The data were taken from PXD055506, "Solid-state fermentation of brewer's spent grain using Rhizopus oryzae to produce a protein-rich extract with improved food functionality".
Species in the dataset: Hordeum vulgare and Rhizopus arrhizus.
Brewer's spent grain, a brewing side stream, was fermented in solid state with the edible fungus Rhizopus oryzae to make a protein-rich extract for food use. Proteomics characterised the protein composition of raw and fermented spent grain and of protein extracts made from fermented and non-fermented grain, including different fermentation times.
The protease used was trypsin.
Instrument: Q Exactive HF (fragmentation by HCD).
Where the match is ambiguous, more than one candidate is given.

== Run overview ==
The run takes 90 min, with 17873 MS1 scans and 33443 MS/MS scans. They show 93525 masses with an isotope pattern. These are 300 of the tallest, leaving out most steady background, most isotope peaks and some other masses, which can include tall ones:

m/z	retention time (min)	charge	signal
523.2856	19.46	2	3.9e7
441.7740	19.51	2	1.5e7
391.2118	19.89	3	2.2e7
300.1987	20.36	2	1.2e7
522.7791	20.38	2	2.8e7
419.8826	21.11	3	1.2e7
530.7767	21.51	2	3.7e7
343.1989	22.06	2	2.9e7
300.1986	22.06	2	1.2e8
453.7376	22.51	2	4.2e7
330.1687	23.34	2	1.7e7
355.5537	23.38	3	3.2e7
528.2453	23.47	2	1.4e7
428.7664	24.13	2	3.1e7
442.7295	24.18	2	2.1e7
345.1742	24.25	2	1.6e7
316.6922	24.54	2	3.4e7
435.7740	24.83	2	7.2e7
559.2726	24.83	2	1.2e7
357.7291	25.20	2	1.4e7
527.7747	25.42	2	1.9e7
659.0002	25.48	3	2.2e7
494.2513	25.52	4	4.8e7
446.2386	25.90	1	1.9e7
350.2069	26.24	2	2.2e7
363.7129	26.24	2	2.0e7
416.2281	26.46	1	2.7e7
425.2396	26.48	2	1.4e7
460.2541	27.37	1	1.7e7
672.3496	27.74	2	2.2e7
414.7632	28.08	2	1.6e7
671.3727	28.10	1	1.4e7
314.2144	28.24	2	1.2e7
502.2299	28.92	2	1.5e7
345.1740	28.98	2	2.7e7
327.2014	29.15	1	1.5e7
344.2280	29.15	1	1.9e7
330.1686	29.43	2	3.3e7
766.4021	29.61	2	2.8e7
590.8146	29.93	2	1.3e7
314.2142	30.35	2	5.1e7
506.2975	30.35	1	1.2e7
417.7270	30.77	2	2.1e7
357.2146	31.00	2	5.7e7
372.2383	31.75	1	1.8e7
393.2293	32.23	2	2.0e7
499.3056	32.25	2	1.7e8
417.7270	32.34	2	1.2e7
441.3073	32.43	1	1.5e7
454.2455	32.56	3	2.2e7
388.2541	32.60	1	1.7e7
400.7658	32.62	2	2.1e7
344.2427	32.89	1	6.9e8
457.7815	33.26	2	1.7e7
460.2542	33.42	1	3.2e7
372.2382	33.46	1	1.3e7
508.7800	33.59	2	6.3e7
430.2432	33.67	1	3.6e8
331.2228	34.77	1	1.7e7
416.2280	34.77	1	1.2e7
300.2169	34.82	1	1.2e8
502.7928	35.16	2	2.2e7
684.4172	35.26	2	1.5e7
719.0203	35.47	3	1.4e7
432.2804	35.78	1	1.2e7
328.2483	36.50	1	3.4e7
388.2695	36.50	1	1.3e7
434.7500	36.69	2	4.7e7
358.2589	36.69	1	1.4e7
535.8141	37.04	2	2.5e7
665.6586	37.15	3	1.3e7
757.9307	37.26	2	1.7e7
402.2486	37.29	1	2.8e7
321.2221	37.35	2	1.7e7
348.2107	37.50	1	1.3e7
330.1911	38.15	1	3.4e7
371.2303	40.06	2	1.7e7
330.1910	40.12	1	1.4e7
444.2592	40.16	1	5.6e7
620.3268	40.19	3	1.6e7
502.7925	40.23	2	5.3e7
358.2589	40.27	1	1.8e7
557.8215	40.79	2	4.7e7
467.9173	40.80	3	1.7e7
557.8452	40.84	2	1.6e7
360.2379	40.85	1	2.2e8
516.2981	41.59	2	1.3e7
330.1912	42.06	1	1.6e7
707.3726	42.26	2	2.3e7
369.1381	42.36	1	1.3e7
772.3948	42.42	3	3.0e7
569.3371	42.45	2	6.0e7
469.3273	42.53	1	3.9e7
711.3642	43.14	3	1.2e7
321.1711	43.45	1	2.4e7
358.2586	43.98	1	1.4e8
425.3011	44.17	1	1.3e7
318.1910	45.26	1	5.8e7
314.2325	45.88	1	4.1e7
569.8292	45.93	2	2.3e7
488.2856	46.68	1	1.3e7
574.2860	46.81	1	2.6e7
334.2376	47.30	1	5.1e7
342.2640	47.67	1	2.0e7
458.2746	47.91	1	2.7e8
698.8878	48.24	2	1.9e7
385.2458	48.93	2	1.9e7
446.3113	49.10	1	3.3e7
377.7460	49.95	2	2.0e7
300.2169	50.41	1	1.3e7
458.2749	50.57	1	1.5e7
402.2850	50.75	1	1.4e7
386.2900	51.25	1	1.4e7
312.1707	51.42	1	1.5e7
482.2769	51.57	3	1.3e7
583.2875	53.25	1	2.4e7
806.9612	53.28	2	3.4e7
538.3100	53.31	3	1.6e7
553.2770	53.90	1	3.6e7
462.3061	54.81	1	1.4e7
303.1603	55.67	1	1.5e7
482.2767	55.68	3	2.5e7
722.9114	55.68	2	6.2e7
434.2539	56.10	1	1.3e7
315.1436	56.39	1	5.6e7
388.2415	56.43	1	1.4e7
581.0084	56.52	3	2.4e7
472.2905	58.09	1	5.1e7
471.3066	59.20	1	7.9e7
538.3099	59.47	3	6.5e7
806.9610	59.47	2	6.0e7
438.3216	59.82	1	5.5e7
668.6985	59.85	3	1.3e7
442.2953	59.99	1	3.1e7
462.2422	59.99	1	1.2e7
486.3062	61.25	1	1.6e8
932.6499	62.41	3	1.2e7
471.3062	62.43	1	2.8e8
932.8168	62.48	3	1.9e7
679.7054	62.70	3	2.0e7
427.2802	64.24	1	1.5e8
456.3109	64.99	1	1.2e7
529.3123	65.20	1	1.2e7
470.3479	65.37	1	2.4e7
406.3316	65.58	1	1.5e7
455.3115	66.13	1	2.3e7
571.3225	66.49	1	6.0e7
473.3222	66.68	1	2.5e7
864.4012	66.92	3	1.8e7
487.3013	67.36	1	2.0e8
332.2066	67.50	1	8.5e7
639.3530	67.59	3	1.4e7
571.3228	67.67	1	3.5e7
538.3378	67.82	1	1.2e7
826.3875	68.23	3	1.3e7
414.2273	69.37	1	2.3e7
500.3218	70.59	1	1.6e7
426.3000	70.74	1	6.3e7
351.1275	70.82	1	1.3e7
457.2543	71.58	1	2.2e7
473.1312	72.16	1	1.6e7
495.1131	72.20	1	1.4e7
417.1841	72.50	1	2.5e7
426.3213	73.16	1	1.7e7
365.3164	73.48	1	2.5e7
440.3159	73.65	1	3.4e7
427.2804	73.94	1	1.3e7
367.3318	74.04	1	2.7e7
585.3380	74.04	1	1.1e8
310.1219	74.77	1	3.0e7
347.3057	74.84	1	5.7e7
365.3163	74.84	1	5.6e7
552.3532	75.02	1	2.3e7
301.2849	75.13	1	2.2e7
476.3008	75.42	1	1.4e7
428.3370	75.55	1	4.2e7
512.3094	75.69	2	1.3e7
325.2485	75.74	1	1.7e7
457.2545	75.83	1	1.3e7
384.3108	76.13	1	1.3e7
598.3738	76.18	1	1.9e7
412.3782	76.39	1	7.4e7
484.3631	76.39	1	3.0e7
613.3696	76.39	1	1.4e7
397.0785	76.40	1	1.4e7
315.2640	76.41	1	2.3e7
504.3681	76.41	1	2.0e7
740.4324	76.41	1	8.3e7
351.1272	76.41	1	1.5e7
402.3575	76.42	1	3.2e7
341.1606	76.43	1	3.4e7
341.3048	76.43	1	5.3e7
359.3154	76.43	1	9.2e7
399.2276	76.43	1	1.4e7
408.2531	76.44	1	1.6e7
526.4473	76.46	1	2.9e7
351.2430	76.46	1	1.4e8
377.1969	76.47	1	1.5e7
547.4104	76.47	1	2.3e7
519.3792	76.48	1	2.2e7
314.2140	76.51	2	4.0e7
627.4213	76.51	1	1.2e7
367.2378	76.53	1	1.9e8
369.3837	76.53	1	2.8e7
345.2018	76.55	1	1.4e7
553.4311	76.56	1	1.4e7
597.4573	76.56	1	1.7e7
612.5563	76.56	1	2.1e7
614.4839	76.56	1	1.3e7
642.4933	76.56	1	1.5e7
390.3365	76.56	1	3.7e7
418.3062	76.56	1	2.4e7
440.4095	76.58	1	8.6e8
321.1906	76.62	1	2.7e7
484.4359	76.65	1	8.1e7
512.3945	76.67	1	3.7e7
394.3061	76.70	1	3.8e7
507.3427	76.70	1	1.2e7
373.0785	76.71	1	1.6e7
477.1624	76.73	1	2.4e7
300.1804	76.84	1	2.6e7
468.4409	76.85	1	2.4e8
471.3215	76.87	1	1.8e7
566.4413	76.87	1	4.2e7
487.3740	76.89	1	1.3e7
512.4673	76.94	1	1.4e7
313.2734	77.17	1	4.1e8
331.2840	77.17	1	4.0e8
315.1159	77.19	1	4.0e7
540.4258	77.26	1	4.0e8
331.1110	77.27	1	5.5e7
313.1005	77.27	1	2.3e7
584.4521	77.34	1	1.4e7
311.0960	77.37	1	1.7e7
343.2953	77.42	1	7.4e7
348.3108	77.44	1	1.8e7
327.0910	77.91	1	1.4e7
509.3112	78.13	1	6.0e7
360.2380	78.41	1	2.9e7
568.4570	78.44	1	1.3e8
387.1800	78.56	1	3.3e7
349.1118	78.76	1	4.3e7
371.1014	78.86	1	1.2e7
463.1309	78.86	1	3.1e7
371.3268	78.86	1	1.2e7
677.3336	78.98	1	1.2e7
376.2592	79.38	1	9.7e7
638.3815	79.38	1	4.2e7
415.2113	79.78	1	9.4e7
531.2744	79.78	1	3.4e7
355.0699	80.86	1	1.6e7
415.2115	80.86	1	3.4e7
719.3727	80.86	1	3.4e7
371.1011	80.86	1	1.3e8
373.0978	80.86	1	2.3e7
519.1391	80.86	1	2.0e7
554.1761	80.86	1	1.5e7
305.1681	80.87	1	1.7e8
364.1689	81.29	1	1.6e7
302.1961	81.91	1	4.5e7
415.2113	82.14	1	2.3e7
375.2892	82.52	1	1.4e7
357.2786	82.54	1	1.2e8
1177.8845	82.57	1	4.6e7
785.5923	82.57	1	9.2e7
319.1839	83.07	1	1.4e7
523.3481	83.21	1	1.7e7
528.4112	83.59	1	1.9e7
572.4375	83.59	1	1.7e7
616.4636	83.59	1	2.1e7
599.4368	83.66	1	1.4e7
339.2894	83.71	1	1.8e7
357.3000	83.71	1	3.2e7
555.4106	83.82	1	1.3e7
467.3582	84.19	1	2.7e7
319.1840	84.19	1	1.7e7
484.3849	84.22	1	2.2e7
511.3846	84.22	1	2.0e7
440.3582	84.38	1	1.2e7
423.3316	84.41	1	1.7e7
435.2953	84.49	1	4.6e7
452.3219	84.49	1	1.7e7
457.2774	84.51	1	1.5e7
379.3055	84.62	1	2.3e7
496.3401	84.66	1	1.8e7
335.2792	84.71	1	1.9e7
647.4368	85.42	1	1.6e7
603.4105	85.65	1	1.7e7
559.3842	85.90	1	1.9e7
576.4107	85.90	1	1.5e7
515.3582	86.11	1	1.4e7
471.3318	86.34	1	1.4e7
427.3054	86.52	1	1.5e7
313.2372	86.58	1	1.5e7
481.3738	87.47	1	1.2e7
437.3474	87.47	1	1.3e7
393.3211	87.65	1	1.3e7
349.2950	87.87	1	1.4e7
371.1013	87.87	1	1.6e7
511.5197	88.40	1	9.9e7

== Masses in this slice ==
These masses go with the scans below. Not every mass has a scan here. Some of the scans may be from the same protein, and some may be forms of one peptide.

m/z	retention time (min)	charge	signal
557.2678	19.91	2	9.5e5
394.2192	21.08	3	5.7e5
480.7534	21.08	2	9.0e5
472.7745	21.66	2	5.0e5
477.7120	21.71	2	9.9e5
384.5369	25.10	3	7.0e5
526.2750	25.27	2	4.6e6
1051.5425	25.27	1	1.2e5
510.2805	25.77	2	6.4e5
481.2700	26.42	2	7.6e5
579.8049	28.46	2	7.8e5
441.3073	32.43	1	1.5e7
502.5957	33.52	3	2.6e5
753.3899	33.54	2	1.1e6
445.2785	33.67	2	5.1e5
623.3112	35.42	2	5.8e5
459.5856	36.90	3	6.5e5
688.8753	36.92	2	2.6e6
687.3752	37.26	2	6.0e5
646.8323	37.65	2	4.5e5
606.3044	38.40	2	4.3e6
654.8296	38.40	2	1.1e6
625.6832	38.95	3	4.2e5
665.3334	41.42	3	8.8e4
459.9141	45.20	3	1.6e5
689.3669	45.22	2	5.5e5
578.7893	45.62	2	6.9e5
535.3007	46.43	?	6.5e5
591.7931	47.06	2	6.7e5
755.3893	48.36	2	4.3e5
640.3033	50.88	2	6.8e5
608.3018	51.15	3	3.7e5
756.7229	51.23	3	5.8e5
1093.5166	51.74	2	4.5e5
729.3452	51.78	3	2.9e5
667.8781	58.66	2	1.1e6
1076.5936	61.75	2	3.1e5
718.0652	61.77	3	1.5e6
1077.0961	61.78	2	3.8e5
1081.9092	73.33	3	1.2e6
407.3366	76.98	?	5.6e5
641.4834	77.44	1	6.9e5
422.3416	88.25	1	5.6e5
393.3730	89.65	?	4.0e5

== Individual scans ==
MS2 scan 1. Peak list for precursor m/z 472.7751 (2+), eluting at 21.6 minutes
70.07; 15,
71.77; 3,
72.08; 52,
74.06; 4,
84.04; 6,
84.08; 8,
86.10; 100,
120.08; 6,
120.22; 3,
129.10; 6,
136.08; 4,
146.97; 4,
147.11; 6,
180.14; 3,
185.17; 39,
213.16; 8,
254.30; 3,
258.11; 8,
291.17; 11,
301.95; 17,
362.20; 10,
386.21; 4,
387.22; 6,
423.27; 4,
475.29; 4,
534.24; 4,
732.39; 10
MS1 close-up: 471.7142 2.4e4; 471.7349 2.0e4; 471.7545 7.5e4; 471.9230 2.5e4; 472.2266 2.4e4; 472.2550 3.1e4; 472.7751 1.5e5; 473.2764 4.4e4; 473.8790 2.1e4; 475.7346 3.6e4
Shortlist:
* LVDAALASGK | confident
Explained peaks: y1 147.11; y3 291.17; y4 362.20; y5 475.29; y8 732.39; b2 213.16; y1-H2O 129.10; a2 185.17; internal-DAA 258.11; imm(V) 72.08; imm(K-NH3) 84.08; imm(L/I) 86.10

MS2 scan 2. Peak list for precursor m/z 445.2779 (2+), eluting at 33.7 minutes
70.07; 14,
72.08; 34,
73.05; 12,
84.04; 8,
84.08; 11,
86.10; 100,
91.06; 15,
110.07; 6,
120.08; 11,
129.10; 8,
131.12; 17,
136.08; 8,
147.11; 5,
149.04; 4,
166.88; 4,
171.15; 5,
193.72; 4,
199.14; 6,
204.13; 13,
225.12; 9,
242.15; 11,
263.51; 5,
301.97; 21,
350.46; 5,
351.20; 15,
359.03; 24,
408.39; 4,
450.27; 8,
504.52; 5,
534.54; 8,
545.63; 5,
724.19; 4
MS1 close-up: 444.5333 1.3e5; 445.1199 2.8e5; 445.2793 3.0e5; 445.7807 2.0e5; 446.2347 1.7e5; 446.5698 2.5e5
Shortlist:
* LQVVVFGK | confident
Explained peaks: y1 147.11; y2 204.13; y3 351.20; y4 450.27; b2 242.15; y1-H2O 129.10; b2-NH3 225.12; internal-VV-CO 171.15; internal-VV 199.14; imm(V) 72.08; imm(Q-NH3) 84.04; imm(K-NH3) 84.08; imm(L/I) 86.10; imm(F) 120.08

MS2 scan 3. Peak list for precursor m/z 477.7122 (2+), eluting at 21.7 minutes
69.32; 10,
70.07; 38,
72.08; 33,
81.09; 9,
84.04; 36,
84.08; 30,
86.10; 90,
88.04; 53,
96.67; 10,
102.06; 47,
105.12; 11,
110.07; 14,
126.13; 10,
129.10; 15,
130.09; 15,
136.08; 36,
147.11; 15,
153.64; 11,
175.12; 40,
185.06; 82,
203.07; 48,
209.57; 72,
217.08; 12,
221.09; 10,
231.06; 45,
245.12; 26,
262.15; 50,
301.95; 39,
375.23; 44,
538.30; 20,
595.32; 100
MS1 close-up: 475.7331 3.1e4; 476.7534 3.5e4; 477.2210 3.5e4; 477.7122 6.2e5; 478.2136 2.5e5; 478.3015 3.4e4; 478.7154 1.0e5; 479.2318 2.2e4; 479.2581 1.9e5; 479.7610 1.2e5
Shortlist:
* DDEGYLSR | confident
Explained peaks: y1 175.12; y2 262.15; y3 375.23; y4 538.30; y5 595.32; b2 231.06; y2-NH3 245.12; a1 88.04; a2 203.07; internal-GY 221.09; imm(E-H2O) 84.04; imm(L/I) 86.10; imm(E) 102.06; imm(Y) 136.08

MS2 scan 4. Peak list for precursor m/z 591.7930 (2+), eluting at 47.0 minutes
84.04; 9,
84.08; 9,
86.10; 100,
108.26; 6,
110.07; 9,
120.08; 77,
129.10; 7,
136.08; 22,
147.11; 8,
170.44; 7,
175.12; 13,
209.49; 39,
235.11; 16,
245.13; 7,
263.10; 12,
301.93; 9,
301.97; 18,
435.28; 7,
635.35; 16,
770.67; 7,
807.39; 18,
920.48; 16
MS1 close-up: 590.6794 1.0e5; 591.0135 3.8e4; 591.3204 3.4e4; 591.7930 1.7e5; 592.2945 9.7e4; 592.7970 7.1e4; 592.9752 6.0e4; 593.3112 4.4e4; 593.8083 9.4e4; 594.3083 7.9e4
Shortlist:
* FDLGDAEFLR | confident
Explained peaks: y1 175.12; y3 435.28; y5 635.35; y7 807.39; y8 920.48; b2 263.10; a2 235.11; imm(E-H2O) 84.04; imm(L/I) 86.10; imm(F) 120.08

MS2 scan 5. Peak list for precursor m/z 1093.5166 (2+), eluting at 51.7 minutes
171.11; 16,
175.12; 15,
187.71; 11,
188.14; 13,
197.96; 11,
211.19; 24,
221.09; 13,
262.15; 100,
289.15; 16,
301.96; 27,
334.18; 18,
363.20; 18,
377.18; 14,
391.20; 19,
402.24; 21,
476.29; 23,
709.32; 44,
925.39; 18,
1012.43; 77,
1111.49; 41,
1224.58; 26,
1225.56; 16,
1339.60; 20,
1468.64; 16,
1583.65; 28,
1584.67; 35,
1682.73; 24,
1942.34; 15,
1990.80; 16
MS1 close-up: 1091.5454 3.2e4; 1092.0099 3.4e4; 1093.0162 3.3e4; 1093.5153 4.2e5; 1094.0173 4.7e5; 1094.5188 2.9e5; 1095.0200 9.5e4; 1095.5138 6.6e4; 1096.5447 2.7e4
Shortlist:
* GILGYVDEDLVSTDFQGDSR | confident
Explained peaks: y1 175.12; y2 262.15; y3 377.18; y6 709.32; y8 925.39; y9 1012.43; y10 1111.49; y11 1224.58; y12 1339.60; y13 1468.64; y14 1583.65; y15 1682.73; b2 171.11; internal-GY 221.09

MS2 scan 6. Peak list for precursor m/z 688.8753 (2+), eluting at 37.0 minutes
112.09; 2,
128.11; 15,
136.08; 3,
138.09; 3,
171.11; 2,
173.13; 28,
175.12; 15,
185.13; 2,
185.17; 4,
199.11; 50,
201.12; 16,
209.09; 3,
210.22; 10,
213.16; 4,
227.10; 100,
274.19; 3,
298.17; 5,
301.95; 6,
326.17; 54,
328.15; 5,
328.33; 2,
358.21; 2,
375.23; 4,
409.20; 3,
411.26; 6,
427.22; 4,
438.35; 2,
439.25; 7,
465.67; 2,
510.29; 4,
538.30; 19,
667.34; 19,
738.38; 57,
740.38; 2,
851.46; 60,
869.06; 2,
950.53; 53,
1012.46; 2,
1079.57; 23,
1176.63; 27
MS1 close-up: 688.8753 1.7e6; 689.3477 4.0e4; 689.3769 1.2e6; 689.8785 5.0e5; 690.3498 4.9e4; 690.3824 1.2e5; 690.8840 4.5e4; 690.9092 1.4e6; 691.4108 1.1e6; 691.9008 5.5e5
Shortlist:
* VTPEVIAEYTVR | confident
Explained peaks: y1 175.12; y2 274.19; y3 375.23; y4 538.30; y5 667.34; y6 738.38; y7 851.46; y8 950.53; y9 1079.57; y10 1176.63; b2 201.12; b3 298.17; b4 427.22; y3-NH3 358.21; b4-H2O 409.20; a2 173.13; internal-TP-CO 171.11; internal-IA 185.13; internal-VI-CO 185.17; internal-TP 199.11; internal-PE-H2O 209.09; internal-VI 213.16; internal-PE 227.10; internal-PEV 326.17; internal-TPE 328.15; internal-PEVI 439.25; internal-PEVIA 510.29; imm(R-NH3) 112.09; imm(Y) 136.08

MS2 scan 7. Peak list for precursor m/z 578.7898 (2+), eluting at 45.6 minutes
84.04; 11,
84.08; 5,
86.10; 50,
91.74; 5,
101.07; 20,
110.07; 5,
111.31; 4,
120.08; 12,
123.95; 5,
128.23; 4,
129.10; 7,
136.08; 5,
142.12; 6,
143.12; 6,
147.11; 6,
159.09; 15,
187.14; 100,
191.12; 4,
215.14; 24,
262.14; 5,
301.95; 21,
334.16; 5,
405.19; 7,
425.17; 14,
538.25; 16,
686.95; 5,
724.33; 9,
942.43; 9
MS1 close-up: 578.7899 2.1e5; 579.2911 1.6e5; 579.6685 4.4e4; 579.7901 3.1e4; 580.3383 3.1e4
Shortlist:
* TIAFWLM(diox)DK | fairly confident
Explained peaks: y1 147.11; y2 262.14; y3 425.17; y4 538.25; y5 724.33; y7 942.43; b2 215.14; y1-H2O 129.10; a2 187.14; internal-FW 334.16; internal-AFW 405.19; imm(K-NH3) 84.08; imm(L/I) 86.10; imm(F) 120.08; imm(W) 159.09

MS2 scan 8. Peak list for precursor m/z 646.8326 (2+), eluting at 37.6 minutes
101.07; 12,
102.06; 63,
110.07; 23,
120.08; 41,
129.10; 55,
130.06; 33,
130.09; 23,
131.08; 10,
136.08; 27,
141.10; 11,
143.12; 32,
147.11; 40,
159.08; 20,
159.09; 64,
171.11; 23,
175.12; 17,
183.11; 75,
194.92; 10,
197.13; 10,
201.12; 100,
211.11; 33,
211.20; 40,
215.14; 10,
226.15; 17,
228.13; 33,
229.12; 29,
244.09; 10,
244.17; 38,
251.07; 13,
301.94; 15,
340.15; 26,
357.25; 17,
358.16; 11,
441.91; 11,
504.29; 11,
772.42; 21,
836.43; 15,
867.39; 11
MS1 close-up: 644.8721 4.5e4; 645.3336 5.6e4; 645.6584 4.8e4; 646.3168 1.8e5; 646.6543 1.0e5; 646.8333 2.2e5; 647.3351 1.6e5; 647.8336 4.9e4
Shortlist:
* EVEVGQFM(ox)LPK | confident
Explained peaks: y1 147.11; y2 244.17; y3 357.25; y4 504.29; y7 836.43; b2 229.12; b3 358.16; y1-H2O 129.10; y1-NH3 130.09; y2-H2O 226.15; b2-H2O 211.11; b3-H2O 340.15; a1 102.06; a2 201.12; imm(Q) 101.07; imm(F) 120.08

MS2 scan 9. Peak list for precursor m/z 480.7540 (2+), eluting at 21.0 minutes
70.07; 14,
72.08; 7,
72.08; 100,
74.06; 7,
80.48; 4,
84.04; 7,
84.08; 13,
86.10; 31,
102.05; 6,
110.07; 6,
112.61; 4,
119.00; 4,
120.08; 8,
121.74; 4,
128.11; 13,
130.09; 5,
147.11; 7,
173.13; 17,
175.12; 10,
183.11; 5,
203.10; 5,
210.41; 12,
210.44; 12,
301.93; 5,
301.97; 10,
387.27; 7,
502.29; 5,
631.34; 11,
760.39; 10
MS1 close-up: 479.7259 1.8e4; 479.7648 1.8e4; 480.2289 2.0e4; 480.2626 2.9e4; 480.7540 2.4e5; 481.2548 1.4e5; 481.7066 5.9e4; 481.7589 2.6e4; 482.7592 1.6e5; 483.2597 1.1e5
Shortlist:
* VTEEDVIR | confident
Explained peaks: y1 175.12; y3 387.27; y4 502.29; y5 631.34; y6 760.39; b2-H2O 183.11; a2 173.13; imm(V) 72.08; imm(T) 74.06; imm(E-H2O) 84.04; imm(L/I) 86.10; imm(E) 102.05

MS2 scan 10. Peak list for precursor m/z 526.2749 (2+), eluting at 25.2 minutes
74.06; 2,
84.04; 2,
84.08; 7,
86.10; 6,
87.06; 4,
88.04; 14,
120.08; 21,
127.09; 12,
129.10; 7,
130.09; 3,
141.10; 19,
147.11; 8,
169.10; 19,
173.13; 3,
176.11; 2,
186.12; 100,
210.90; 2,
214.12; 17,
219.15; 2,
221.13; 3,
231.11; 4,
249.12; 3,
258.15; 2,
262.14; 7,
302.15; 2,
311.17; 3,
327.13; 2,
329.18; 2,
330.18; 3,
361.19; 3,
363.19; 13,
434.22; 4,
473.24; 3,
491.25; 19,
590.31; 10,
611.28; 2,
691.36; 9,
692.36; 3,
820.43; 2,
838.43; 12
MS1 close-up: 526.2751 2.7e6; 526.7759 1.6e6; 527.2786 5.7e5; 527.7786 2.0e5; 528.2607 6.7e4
Shortlist:
* NVFTVGATDK | confident
Explained peaks: y1 147.11; y2 262.14; y3 363.19; y4 434.22; y5 491.25; y6 590.31; y7 691.36; y8 838.43; b2 214.12; b3 361.19; y1-H2O 129.10; y1-NH3 130.09; y5-H2O 473.24; y8-H2O 820.43; a1 87.06; a2 186.12; internal-FT-CO 221.13; internal-FT-H2O 231.11; internal-FT 249.12; internal-TVG 258.15; internal-TVGA 329.18; imm(T) 74.06; imm(K-NH3) 84.08; imm(D) 88.04; imm(F) 120.08

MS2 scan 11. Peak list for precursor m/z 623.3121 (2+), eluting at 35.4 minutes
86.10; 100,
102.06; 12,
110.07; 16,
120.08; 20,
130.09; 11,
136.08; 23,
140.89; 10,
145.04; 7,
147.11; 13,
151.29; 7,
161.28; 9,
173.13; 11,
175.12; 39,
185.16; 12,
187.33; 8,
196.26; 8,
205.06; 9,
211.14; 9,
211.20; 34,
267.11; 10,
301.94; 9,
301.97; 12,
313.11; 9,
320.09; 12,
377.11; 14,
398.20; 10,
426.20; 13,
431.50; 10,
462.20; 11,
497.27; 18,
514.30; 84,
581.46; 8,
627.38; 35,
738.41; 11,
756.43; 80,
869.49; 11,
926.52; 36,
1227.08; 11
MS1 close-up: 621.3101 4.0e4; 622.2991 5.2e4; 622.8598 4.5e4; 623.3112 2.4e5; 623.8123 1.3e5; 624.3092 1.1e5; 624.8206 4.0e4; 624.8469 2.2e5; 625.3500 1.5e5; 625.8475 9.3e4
Shortlist:
* GDM(ox)GIEIPLER | confident
Explained peaks: y1 175.12; y4 514.30; y5 627.38; y6 756.43; y7 869.49; y8 926.52; b3 320.09; b4 377.11; y4-NH3 497.27; y6-H2O 738.41; b4-CH4SO 313.11; b5-CH4SO 426.20; internal-M(ox)G 205.06; internal-IP 211.14; imm(L/I) 86.10; imm(E) 102.06

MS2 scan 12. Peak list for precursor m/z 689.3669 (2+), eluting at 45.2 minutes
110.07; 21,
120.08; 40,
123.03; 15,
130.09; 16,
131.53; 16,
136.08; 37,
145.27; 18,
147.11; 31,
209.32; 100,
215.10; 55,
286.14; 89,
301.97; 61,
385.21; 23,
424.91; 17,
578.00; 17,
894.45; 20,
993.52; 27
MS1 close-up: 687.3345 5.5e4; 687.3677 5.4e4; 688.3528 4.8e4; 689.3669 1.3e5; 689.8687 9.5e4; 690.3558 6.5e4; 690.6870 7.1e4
Shortlist:
* VDAVVYLVDAADK | fairly confident
Explained peaks: y1 147.11; y8 894.45; y9 993.52; b2 215.10; b3 286.14; b4 385.21; y1-NH3 130.09; imm(Y) 136.08

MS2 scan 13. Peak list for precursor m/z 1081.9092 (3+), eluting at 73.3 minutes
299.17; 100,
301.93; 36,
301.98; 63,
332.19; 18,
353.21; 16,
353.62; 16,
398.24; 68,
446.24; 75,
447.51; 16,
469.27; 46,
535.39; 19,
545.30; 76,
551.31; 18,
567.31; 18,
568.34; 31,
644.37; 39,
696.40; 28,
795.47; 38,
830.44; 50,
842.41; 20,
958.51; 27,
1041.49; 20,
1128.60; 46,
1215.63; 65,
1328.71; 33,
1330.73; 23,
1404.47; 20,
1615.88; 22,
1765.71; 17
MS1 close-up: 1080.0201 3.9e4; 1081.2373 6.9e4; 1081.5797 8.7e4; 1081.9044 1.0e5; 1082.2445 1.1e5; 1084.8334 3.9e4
Shortlist:
* ANLVAVQVLDDTGSGSVSSIISGLQWVVNNAK at M+2 | confident
Explained peaks: y3 332.19; y4 446.24; y5 545.30; y6 644.37; y7 830.44; y8 958.51; y10 1128.60; y11 1215.63; y12 1328.71; y15 1615.88; b3 299.17; b4 398.24; b5 469.27; b6 568.34; b7 696.40; b8 795.47; b6-NH3 551.31

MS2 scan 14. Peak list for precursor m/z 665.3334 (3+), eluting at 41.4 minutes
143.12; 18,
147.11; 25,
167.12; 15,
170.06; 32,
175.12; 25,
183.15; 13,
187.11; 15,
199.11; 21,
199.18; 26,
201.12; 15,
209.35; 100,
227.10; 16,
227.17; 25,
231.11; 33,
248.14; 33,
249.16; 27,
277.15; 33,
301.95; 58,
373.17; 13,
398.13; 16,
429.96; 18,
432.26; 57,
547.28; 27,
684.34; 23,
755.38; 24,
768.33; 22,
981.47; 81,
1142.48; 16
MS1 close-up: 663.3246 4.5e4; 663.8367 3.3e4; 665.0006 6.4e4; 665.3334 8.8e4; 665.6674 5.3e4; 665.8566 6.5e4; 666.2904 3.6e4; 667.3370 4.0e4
Shortlist:
* QFSM(ox)YILLPEAHDGLSR at M+1 | fairly confident
Explained peaks: y1 175.12; y4 432.26; y5 547.28; y6 684.34; y7 755.38; y9 981.47; b6-H2O 768.33; a2 248.14; internal-SM(ox)Y 398.13

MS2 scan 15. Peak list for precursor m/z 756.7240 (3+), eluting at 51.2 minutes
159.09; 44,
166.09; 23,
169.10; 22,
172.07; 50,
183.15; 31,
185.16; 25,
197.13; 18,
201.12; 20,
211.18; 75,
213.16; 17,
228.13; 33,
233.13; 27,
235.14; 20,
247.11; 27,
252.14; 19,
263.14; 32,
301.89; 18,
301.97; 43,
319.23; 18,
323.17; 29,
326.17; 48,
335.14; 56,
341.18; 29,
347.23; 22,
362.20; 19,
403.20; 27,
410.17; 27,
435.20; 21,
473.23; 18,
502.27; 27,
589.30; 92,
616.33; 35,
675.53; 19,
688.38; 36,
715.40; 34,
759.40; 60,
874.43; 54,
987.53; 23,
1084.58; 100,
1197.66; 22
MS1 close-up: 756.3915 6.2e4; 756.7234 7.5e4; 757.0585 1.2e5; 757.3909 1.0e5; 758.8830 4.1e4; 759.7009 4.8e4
Shortlist:
* GNYVQVYVM(ox)LPLDAVSVNNR at M+1 | confident
Explained peaks: y3 403.20; y4 502.27; y5 589.30; y6 688.38; y7 759.40; y8 874.43; y9 987.53; y10 1084.58; y11 1197.66; b2 172.07; b3 335.14; internal-VQ 228.13; internal-YV-CO 235.14; internal-YV 263.14; internal-PLD 326.17; internal-YVM(ox) 410.17

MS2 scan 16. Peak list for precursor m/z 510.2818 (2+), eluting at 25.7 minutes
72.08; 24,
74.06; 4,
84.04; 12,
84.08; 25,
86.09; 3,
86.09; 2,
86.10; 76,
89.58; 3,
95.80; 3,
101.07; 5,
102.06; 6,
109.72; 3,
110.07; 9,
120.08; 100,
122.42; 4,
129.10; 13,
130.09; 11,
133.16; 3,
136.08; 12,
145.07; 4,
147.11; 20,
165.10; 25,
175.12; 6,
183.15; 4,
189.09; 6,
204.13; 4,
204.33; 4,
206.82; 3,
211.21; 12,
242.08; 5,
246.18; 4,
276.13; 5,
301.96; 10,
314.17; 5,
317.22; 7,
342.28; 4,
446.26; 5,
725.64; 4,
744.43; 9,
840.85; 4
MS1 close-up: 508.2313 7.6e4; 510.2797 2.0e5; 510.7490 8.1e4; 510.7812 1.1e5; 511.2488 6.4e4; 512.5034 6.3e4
Shortlist:
* FQNALEAVK | fairly confident
Explained peaks: y1 147.11; y2 246.18; y3 317.22; y4 446.26; y7 744.43; b2 276.13; y1-H2O 129.10; y1-NH3 130.09; imm(V) 72.08; imm(E-H2O) 84.04; imm(K-NH3) 84.08; imm(L/I) 86.10; imm(Q) 101.07; imm(E) 102.06; imm(F) 120.08

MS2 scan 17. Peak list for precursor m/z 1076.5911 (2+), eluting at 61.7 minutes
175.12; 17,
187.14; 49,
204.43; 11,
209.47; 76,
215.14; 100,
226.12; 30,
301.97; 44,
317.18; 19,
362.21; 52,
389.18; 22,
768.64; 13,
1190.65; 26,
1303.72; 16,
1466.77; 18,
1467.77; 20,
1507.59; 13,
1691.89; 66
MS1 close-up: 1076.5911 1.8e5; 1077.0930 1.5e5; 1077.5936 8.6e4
Shortlist:
* TLFVPQYIDSNIVLFVQR | fairly confident
Explained peaks: y1 175.12; y10 1190.65; y11 1303.72; y12 1466.77; y14 1691.89; b2 215.14; b3 362.21; a2 187.14; internal-PQ 226.12; internal-PQY 389.18; y12 13C 1467.77

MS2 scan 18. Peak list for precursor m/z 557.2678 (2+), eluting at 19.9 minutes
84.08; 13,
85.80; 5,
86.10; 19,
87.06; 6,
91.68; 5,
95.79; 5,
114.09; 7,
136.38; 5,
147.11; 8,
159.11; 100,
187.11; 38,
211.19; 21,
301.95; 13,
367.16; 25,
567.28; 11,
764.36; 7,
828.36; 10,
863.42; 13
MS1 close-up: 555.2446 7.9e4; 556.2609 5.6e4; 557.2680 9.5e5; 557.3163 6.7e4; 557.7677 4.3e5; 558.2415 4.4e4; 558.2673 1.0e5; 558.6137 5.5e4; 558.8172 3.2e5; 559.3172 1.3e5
Shortlist:
* SVVNM(ox)SLGM(diox)K | fairly confident
Explained peaks: y1 147.11; y3 367.16; y5 567.28; y7 828.36; b2 187.11; y7-CH4SO 764.36; y8-CH4SO 863.42; a2 159.11; imm(K-NH3) 84.08; imm(L/I) 86.10; imm(N) 87.06

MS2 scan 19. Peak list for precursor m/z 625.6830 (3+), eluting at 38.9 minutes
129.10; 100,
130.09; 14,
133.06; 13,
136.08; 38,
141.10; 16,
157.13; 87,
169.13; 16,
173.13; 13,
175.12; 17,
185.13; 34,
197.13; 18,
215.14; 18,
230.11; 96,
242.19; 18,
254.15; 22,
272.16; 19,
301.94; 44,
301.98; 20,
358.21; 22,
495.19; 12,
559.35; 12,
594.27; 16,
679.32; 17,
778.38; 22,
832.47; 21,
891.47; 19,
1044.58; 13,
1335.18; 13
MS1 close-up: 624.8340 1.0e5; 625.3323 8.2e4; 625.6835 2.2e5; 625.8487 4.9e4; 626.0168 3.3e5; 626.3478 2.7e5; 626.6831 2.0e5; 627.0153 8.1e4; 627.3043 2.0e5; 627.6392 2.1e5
Shortlist:
* ALNDQHVLLEGTLLKPN | fairly confident
Explained peaks: y1 133.06; y2 230.11; y3 358.21; b2 185.13; b6 679.32; b7 778.38; b8 891.47; a2 157.13; internal-TL-H2O 197.13; internal-TL 215.14; internal-LK 242.19; internal-GTL-H2O 254.15; internal-GTL 272.16; internal-NDQH 495.19

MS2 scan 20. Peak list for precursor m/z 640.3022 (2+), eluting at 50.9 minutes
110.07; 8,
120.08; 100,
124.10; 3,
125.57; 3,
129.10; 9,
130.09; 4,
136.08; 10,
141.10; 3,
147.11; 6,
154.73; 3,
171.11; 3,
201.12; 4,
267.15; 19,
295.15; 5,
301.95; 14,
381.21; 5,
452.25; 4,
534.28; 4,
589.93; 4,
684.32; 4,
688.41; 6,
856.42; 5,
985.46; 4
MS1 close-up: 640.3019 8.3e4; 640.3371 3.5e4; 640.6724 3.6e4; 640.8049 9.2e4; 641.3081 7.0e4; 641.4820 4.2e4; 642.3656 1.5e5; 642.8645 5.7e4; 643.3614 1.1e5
Shortlist:
* FFEDFAAAFSK | confident
Explained peaks: y1 147.11; y3 381.21; y4 452.25; y8 856.42; y9 985.46; b2 295.15; y1-H2O 129.10; y1-NH3 130.09; a2 267.15; imm(F) 120.08

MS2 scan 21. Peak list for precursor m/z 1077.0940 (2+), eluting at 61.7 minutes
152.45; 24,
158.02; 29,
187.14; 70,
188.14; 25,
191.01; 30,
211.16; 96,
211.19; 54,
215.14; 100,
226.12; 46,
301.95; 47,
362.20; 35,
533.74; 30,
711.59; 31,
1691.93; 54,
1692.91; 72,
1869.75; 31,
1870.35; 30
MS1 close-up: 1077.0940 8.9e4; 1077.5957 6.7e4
Shortlist: not identified

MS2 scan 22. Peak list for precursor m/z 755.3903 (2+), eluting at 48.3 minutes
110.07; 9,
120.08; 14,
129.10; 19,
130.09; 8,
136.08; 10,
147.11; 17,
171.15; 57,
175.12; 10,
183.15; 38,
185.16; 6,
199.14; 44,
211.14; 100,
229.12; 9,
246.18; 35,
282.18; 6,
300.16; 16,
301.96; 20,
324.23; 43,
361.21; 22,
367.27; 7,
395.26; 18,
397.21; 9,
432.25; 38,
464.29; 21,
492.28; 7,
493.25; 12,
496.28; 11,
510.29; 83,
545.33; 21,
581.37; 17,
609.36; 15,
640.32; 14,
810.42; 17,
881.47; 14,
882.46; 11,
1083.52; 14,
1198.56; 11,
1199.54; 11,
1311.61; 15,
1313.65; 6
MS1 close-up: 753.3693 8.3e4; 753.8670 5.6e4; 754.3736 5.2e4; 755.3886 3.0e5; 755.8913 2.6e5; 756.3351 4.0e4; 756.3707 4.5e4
Shortlist:
* VVLDSDAGLFGGFGR | confident
Explained peaks: y1 175.12; y5 493.25; y6 640.32; y8 810.42; y9 881.47; y11 1083.52; y12 1198.56; y13 1311.61; b2 199.14; y8-NH3²⁺ 397.21; b5-H2O 496.28; a2 171.15; imm(F) 120.08

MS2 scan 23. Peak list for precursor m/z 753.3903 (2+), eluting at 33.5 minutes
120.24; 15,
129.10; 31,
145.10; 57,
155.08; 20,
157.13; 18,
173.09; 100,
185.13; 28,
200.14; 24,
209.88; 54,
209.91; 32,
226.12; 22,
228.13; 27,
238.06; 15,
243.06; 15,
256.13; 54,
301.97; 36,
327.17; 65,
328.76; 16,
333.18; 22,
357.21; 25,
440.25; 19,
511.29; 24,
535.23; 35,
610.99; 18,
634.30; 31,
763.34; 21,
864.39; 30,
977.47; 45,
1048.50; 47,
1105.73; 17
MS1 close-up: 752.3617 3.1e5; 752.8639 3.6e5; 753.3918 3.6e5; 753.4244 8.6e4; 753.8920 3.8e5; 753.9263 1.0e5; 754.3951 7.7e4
Shortlist:
* TATALALTEVSDADK | confident
Explained peaks: y3 333.18; y5 535.23; y6 634.30; y7 763.34; y8 864.39; y9 977.47; y10 1048.50; b2 173.09; y1-H2O 129.10; b2-H2O 155.08; b3-H2O 256.13; b4-H2O 327.17; b5-H2O 440.25; b6-H2O 511.29; a2 145.10; internal-AL-CO 157.13; internal-AL 185.13; internal-ATAL 357.21

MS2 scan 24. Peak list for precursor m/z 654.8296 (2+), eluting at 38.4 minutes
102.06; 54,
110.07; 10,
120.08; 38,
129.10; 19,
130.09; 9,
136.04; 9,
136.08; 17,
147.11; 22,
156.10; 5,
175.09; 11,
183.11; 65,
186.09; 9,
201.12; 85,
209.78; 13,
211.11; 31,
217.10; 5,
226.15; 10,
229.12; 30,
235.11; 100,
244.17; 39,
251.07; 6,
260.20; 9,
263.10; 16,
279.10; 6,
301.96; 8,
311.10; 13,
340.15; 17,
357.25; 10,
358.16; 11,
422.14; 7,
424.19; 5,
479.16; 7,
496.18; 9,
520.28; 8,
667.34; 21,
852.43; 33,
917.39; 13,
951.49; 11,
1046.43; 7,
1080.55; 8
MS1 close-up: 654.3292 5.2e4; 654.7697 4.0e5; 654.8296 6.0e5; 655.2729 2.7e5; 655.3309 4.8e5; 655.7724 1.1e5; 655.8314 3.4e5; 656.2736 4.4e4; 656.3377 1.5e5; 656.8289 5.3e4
Relative to scan 8, this peptide measures about 15.99 Da heavier. Shared peaks include scan 8's b2, b3, y1, y2 and y3. Shifted by that mass: scan 8's y4 to 520.28, y7 to 852.43.
Shortlist:
* EVEVGQFM(diox)LPK | fairly confident
Explained peaks: y1 147.11; y2 244.17; y3 357.25; y4 520.28; y5 667.34; y7 852.43; y8 951.49; y9 1080.55; b2 229.12; b3 358.16; y1-H2O 129.10; y1-NH3 130.09; y2-H2O 226.15; b2-H2O 211.11; b3-H2O 340.15; a1 102.06; a2 201.12; internal-GQ 186.09; internal-FM(diox) 311.10; internal-FM(diox)L 424.19; internal-GQFM(diox) 496.18; imm(F) 120.08

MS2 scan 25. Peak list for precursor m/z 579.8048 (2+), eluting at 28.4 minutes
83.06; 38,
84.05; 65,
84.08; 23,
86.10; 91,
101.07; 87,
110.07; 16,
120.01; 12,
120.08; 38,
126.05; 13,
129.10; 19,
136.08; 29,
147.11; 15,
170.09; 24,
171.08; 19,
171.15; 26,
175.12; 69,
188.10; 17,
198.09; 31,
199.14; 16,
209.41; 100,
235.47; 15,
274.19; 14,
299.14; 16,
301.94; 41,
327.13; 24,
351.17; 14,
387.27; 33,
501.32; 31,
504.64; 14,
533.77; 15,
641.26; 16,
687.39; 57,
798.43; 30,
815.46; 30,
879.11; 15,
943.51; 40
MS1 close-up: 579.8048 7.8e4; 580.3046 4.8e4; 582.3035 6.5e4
Shortlist:
* QSGAQWNLVR | confident
Explained peaks: y1 175.12; y2 274.19; y3 387.27; y4 501.32; y5 687.39; y8 943.51; y6-NH3 798.43; b2-H2O 198.09; b4-NH3 327.13; a1 101.07; a2 188.10; imm(Q-NH3) 84.05; imm(L/I) 86.10

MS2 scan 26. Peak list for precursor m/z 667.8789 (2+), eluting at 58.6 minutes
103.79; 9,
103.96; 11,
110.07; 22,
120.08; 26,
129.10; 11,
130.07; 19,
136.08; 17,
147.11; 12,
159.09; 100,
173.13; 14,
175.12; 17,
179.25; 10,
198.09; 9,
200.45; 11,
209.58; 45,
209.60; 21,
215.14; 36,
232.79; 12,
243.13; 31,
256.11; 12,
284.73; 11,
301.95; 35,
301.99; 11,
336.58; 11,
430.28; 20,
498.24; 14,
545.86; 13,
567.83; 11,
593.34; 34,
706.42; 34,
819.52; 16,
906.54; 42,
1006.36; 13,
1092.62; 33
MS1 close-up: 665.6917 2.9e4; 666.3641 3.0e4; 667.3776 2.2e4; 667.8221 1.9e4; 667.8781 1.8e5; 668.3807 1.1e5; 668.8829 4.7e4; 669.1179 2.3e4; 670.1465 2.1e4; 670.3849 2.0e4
Shortlist:
* LEWSILYALAR | confident
Explained peaks: y1 175.12; y4 430.28; y5 593.34; y6 706.42; y7 819.52; y8 906.54; y9 1092.62; b2 243.13; b4-H2O 498.24; a2 215.14; imm(Y) 136.08; imm(W) 159.09

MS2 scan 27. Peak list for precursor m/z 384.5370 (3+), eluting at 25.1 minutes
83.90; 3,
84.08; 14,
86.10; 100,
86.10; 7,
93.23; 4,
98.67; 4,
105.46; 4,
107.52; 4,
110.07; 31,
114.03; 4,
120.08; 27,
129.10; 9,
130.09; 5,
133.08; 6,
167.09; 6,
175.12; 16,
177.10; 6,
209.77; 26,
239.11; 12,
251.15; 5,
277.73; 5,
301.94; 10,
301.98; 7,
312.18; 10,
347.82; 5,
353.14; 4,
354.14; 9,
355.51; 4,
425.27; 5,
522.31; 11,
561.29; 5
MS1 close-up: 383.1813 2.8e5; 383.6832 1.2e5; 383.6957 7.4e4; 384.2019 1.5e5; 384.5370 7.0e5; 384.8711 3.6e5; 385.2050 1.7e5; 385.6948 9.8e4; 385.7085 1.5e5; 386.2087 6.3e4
Shortlist:
* THDYLPIHR | confident
Explained peaks: y1 175.12; y2 312.18; y3 425.27; y4 522.31; b2 239.11; b3 354.14; internal-IH 251.15; imm(L/I) 86.10; imm(H) 110.07

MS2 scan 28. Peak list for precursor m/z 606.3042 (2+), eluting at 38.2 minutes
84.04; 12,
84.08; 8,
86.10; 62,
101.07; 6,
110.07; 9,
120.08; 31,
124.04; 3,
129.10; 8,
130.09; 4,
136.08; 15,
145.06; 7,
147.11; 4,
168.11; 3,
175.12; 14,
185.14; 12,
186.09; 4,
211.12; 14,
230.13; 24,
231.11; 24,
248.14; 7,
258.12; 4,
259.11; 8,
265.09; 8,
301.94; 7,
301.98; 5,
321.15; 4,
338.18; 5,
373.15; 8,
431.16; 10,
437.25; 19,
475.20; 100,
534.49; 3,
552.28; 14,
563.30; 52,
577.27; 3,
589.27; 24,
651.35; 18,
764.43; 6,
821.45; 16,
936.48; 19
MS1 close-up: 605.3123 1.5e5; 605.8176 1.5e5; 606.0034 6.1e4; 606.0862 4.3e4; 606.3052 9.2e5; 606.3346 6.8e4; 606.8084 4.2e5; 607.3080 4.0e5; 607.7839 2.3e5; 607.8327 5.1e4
Shortlist:
* QFDGIVDVYR | confident
Explained peaks: y1 175.12; y2 338.18; y3 437.25; y4 552.28; y5 651.35; y6 764.43; y7 821.45; y8 936.48; y2-NH3 321.15; b2-H2O 258.12; b2-NH3 259.11; b3-H2O 373.15; b4-NH3 431.16; a1 101.07; a2 248.14; imm(Q-NH3) 84.04; imm(L/I) 86.10; imm(F) 120.08; imm(Y) 136.08

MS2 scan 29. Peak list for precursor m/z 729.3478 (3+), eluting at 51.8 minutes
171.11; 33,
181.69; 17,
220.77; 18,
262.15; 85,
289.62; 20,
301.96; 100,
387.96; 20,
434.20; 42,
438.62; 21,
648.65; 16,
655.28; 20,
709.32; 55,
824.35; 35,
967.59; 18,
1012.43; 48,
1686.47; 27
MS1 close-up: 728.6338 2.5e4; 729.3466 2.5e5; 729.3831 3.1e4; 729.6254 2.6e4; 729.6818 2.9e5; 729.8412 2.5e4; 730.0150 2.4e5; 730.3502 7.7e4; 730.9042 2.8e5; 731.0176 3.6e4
Same neutral mass as scan 5, at another charge and at about the same time. The peaks in common include scan 5's b2, y2, y6 and y9.
Shortlist:
* GILGYVDEDLVSTDFQGDSR | fairly confident
Explained peaks: y2 262.15; y4 434.20; y6 709.32; y7 824.35; y9 1012.43; b2 171.11

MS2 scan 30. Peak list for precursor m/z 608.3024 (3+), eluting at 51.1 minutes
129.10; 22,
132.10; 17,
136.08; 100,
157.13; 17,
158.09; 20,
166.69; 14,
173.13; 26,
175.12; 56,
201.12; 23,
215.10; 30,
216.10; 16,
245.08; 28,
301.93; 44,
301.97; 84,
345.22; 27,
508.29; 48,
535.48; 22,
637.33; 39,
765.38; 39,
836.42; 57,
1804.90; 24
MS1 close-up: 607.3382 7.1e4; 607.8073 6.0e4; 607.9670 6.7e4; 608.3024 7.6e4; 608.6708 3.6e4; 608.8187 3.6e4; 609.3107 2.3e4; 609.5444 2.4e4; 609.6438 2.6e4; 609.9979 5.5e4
Shortlist:
* VDVDELSDIAQEYAVR at M+1 | fairly confident
Explained peaks: y1 175.12; y3 345.22; y4 508.29; y5 637.33; y6 765.38; y7 836.42; b2 215.10; y1-NH3 158.09; internal-LS-CO 173.13; internal-LS 201.12; internal-DE 245.08; imm(Y) 136.08

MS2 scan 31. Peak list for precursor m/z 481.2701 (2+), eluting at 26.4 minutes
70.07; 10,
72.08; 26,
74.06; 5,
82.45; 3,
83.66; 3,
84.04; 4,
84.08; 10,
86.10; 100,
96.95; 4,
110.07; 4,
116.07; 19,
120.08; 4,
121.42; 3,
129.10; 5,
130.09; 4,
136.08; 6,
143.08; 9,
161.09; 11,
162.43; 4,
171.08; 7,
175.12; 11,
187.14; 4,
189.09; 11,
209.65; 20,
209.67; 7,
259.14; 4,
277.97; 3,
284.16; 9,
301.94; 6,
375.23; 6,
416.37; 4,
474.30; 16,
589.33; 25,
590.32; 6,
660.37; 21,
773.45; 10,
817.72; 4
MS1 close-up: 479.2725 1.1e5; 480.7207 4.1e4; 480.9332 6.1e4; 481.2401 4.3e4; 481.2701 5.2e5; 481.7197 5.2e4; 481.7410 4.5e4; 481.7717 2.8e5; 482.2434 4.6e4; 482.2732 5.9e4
Shortlist:
* STLADVVTR | confident
Explained peaks: y1 175.12; y3 375.23; y4 474.30; y5 589.33; y6 660.37; y7 773.45; b2 189.09; y2-NH3 259.14; b2-H2O 171.08; b3-H2O 284.16; a2 161.09; imm(V) 72.08; imm(T) 74.06; imm(L/I) 86.10

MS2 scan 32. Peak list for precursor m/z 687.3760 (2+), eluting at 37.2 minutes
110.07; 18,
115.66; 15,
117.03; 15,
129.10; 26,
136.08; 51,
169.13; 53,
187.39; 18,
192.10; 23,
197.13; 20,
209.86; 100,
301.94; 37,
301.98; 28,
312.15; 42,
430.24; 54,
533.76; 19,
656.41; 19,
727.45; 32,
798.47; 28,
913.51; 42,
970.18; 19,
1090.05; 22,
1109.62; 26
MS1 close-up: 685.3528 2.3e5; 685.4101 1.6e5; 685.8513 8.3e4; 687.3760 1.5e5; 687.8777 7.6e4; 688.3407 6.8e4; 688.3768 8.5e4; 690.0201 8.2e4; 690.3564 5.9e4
Shortlist:
* YTPVDAALIPTGR | confident
Explained peaks: y4 430.24; y6 656.41; y7 727.45; y8 798.47; y9 913.51; y11 1109.62; internal-PVD 312.15; imm(Y) 136.08

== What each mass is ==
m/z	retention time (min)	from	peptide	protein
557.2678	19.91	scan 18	SVVNM(ox)SLGM(diox)K	Peptidase S8/S53 domain-containing protein (A0A9P6YHU6)
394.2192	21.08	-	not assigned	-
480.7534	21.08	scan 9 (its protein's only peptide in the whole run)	VTEEDVIR	mitochondrial processing peptidase (A0A8I7B7H8) (rests on one peptide)
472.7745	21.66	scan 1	LVDAALASGK	phosphoglycerate mutase (2,3-diphosphoglycerate-independent) (M0WLI6)
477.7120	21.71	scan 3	DDEGYLSR	Caleosin (A0A8I6XDR0)
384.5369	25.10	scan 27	THDYLPIHR	ATP synthase subunit beta (A0A8I6W7Y2)
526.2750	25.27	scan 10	NVFTVGATDK	Peptidase S8/S53 domain-containing protein (A0A9P6YHU6)
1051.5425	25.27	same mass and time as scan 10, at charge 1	NVFTVGATDK	Peptidase S8/S53 domain-containing protein (A0A9P6YHU6)
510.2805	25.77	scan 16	FQNALEAVK	phosphoglycerate mutase (2,3-diphosphoglycerate-independent) (M0WLI6)
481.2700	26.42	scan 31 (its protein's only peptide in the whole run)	STLADVVTR	60S ribosomal protein L31 (A0A9P6YL84) (rests on one peptide)
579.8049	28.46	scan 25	QSGAQWNLVR	Peptidase S8/S53 domain-containing protein (A0A9P6YHU6)
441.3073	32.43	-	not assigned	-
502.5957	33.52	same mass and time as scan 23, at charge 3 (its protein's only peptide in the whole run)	TATALALTEVSDADK	a variant or close relative of 60S ribosomal protein L8 (A0A9P7CBE4) (rests on one peptide)
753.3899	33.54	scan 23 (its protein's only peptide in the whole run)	TATALALTEVSDADK	a variant or close relative of 60S ribosomal protein L8 (A0A9P7CBE4) (rests on one peptide)
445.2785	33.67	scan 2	LQVVVFGK	ADP/ATP translocase (F2DSV2)
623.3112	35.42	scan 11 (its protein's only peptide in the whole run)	GDM(ox)GIEIPLER	Pyruvate kinase (A0A9P6XH74) (rests on one peptide)
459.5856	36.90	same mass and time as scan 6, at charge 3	VTPEVIAEYTVR	Fructose-bisphosphate aldolase (F2CXT7)
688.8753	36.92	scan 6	VTPEVIAEYTVR	Fructose-bisphosphate aldolase (F2CXT7)
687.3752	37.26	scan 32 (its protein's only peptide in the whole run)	YTPVDAALIPTGR	Aldose 1-epimerase (A0A8I6YK25) (rests on one peptide)
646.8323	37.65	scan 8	EVEVGQFM(ox)LPK	PAZ7
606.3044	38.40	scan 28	QFDGIVDVYR	ADP/ATP translocase (F2DSV2)
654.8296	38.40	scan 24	EVEVGQFM(diox)LPK	PAZ7
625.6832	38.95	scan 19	ALNDQHVLLEGTLLKPN	Fructose-bisphosphate aldolase (F2CXT7)
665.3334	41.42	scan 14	QFSM(ox)YILLPEAHDGLSR at M+1	PAZ7
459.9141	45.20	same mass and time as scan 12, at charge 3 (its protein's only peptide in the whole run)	VDAVVYLVDAADK	Predicted protein (F2EAC9) (rests on one peptide)
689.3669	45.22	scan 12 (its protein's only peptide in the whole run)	VDAVVYLVDAADK	Predicted protein (F2EAC9) (rests on one peptide)
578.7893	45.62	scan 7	TIAFWLM(diox)DK	1,4-alpha-glucan branching enzyme (A0A8I6XAG3)
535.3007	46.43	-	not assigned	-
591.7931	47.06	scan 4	FDLGDAEFLR	1,4-alpha-glucan branching enzyme (A0A8I6XAG3)
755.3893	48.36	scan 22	VVLDSDAGLFGGFGR	1,4-alpha-glucan branching enzyme (A0A8I6XAG3)
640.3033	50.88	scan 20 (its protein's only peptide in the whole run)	FFEDFAAAFSK	Peroxidase (A0A9P7BNU5) (rests on one peptide)
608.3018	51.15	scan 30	VDVDELSDIAQEYAVR at M+1	Thioredoxin (A0A9P7CH95)
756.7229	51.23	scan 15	GNYVQVYVM(ox)LPLDAVSVNNR at M+1	BMY1
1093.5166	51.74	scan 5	GILGYVDEDLVSTDFQGDSR	GAPC
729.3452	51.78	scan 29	GILGYVDEDLVSTDFQGDSR	GAPC
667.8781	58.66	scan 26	LEWSILYALAR	Caleosin (A0A8I6XDR0)
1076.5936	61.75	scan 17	TLFVPQYIDSNIVLFVQR	Predicted protein (F2CYL7)
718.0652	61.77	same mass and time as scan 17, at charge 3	TLFVPQYIDSNIVLFVQR	Predicted protein (F2CYL7)
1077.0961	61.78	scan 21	not assigned	-
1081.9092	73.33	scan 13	ANLVAVQVLDDTGSGSVSSIISGLQWVVNNAK at M+2	Peptidase S8/S53 domain-containing protein (A0A9P6YHU6)
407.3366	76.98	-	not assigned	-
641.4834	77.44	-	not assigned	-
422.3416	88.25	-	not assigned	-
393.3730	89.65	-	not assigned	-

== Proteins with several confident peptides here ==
- Scans 1 and 16: 2 peptides of phosphoglycerate mutase (2,3-diphosphoglycerate-independent) (LOC123444704, M0WLI6, Hordeum vulgare). These scans cover residues 98-107 and 235-243 of its 557 residues.
- Scans 2 and 28: 2 peptides of ADP/ATP translocase (F2DSV2, Hordeum vulgare). These scans cover residues 225-234 and 364-371 of its 378 residues.
- Scans 3 and 26: 2 peptides of Caleosin (LOC123430511, A0A8I6XDR0, Hordeum vulgare). These scans cover residues 257-275 of its 301 residues.
- Scans 4, 7 and 22: 3 peptides of 1,4-alpha-glucan branching enzyme (LOC123426801, A0A8I6XAG3, Hordeum vulgare). These scans cover residues 610-618, 699-708 and 780-794 of its 831 residues.
- Scans 6 and 19: 2 peptides of Fructose-bisphosphate aldolase (LOC123445015, F2CXT7, Hordeum vulgare). These scans cover residues 211-227 and 238-249 of its 358 residues.
- Scans 8, 14 and 24: 2 peptides of Serpin-Z7 (PAZ7, Q43492, Hordeum vulgare). These scans cover residues 243-259 and 279-289 of its 397 residues.
- Scans 10, 13, 18 and 25: 4 peptides of Peptidase S8/S53 domain-containing protein (G6F51_003424, A0A9P6YHU6, Rhizopus oryzae). These scans cover residues 196-205, 283-314, 318-327 and 374-383 of its 483 residues.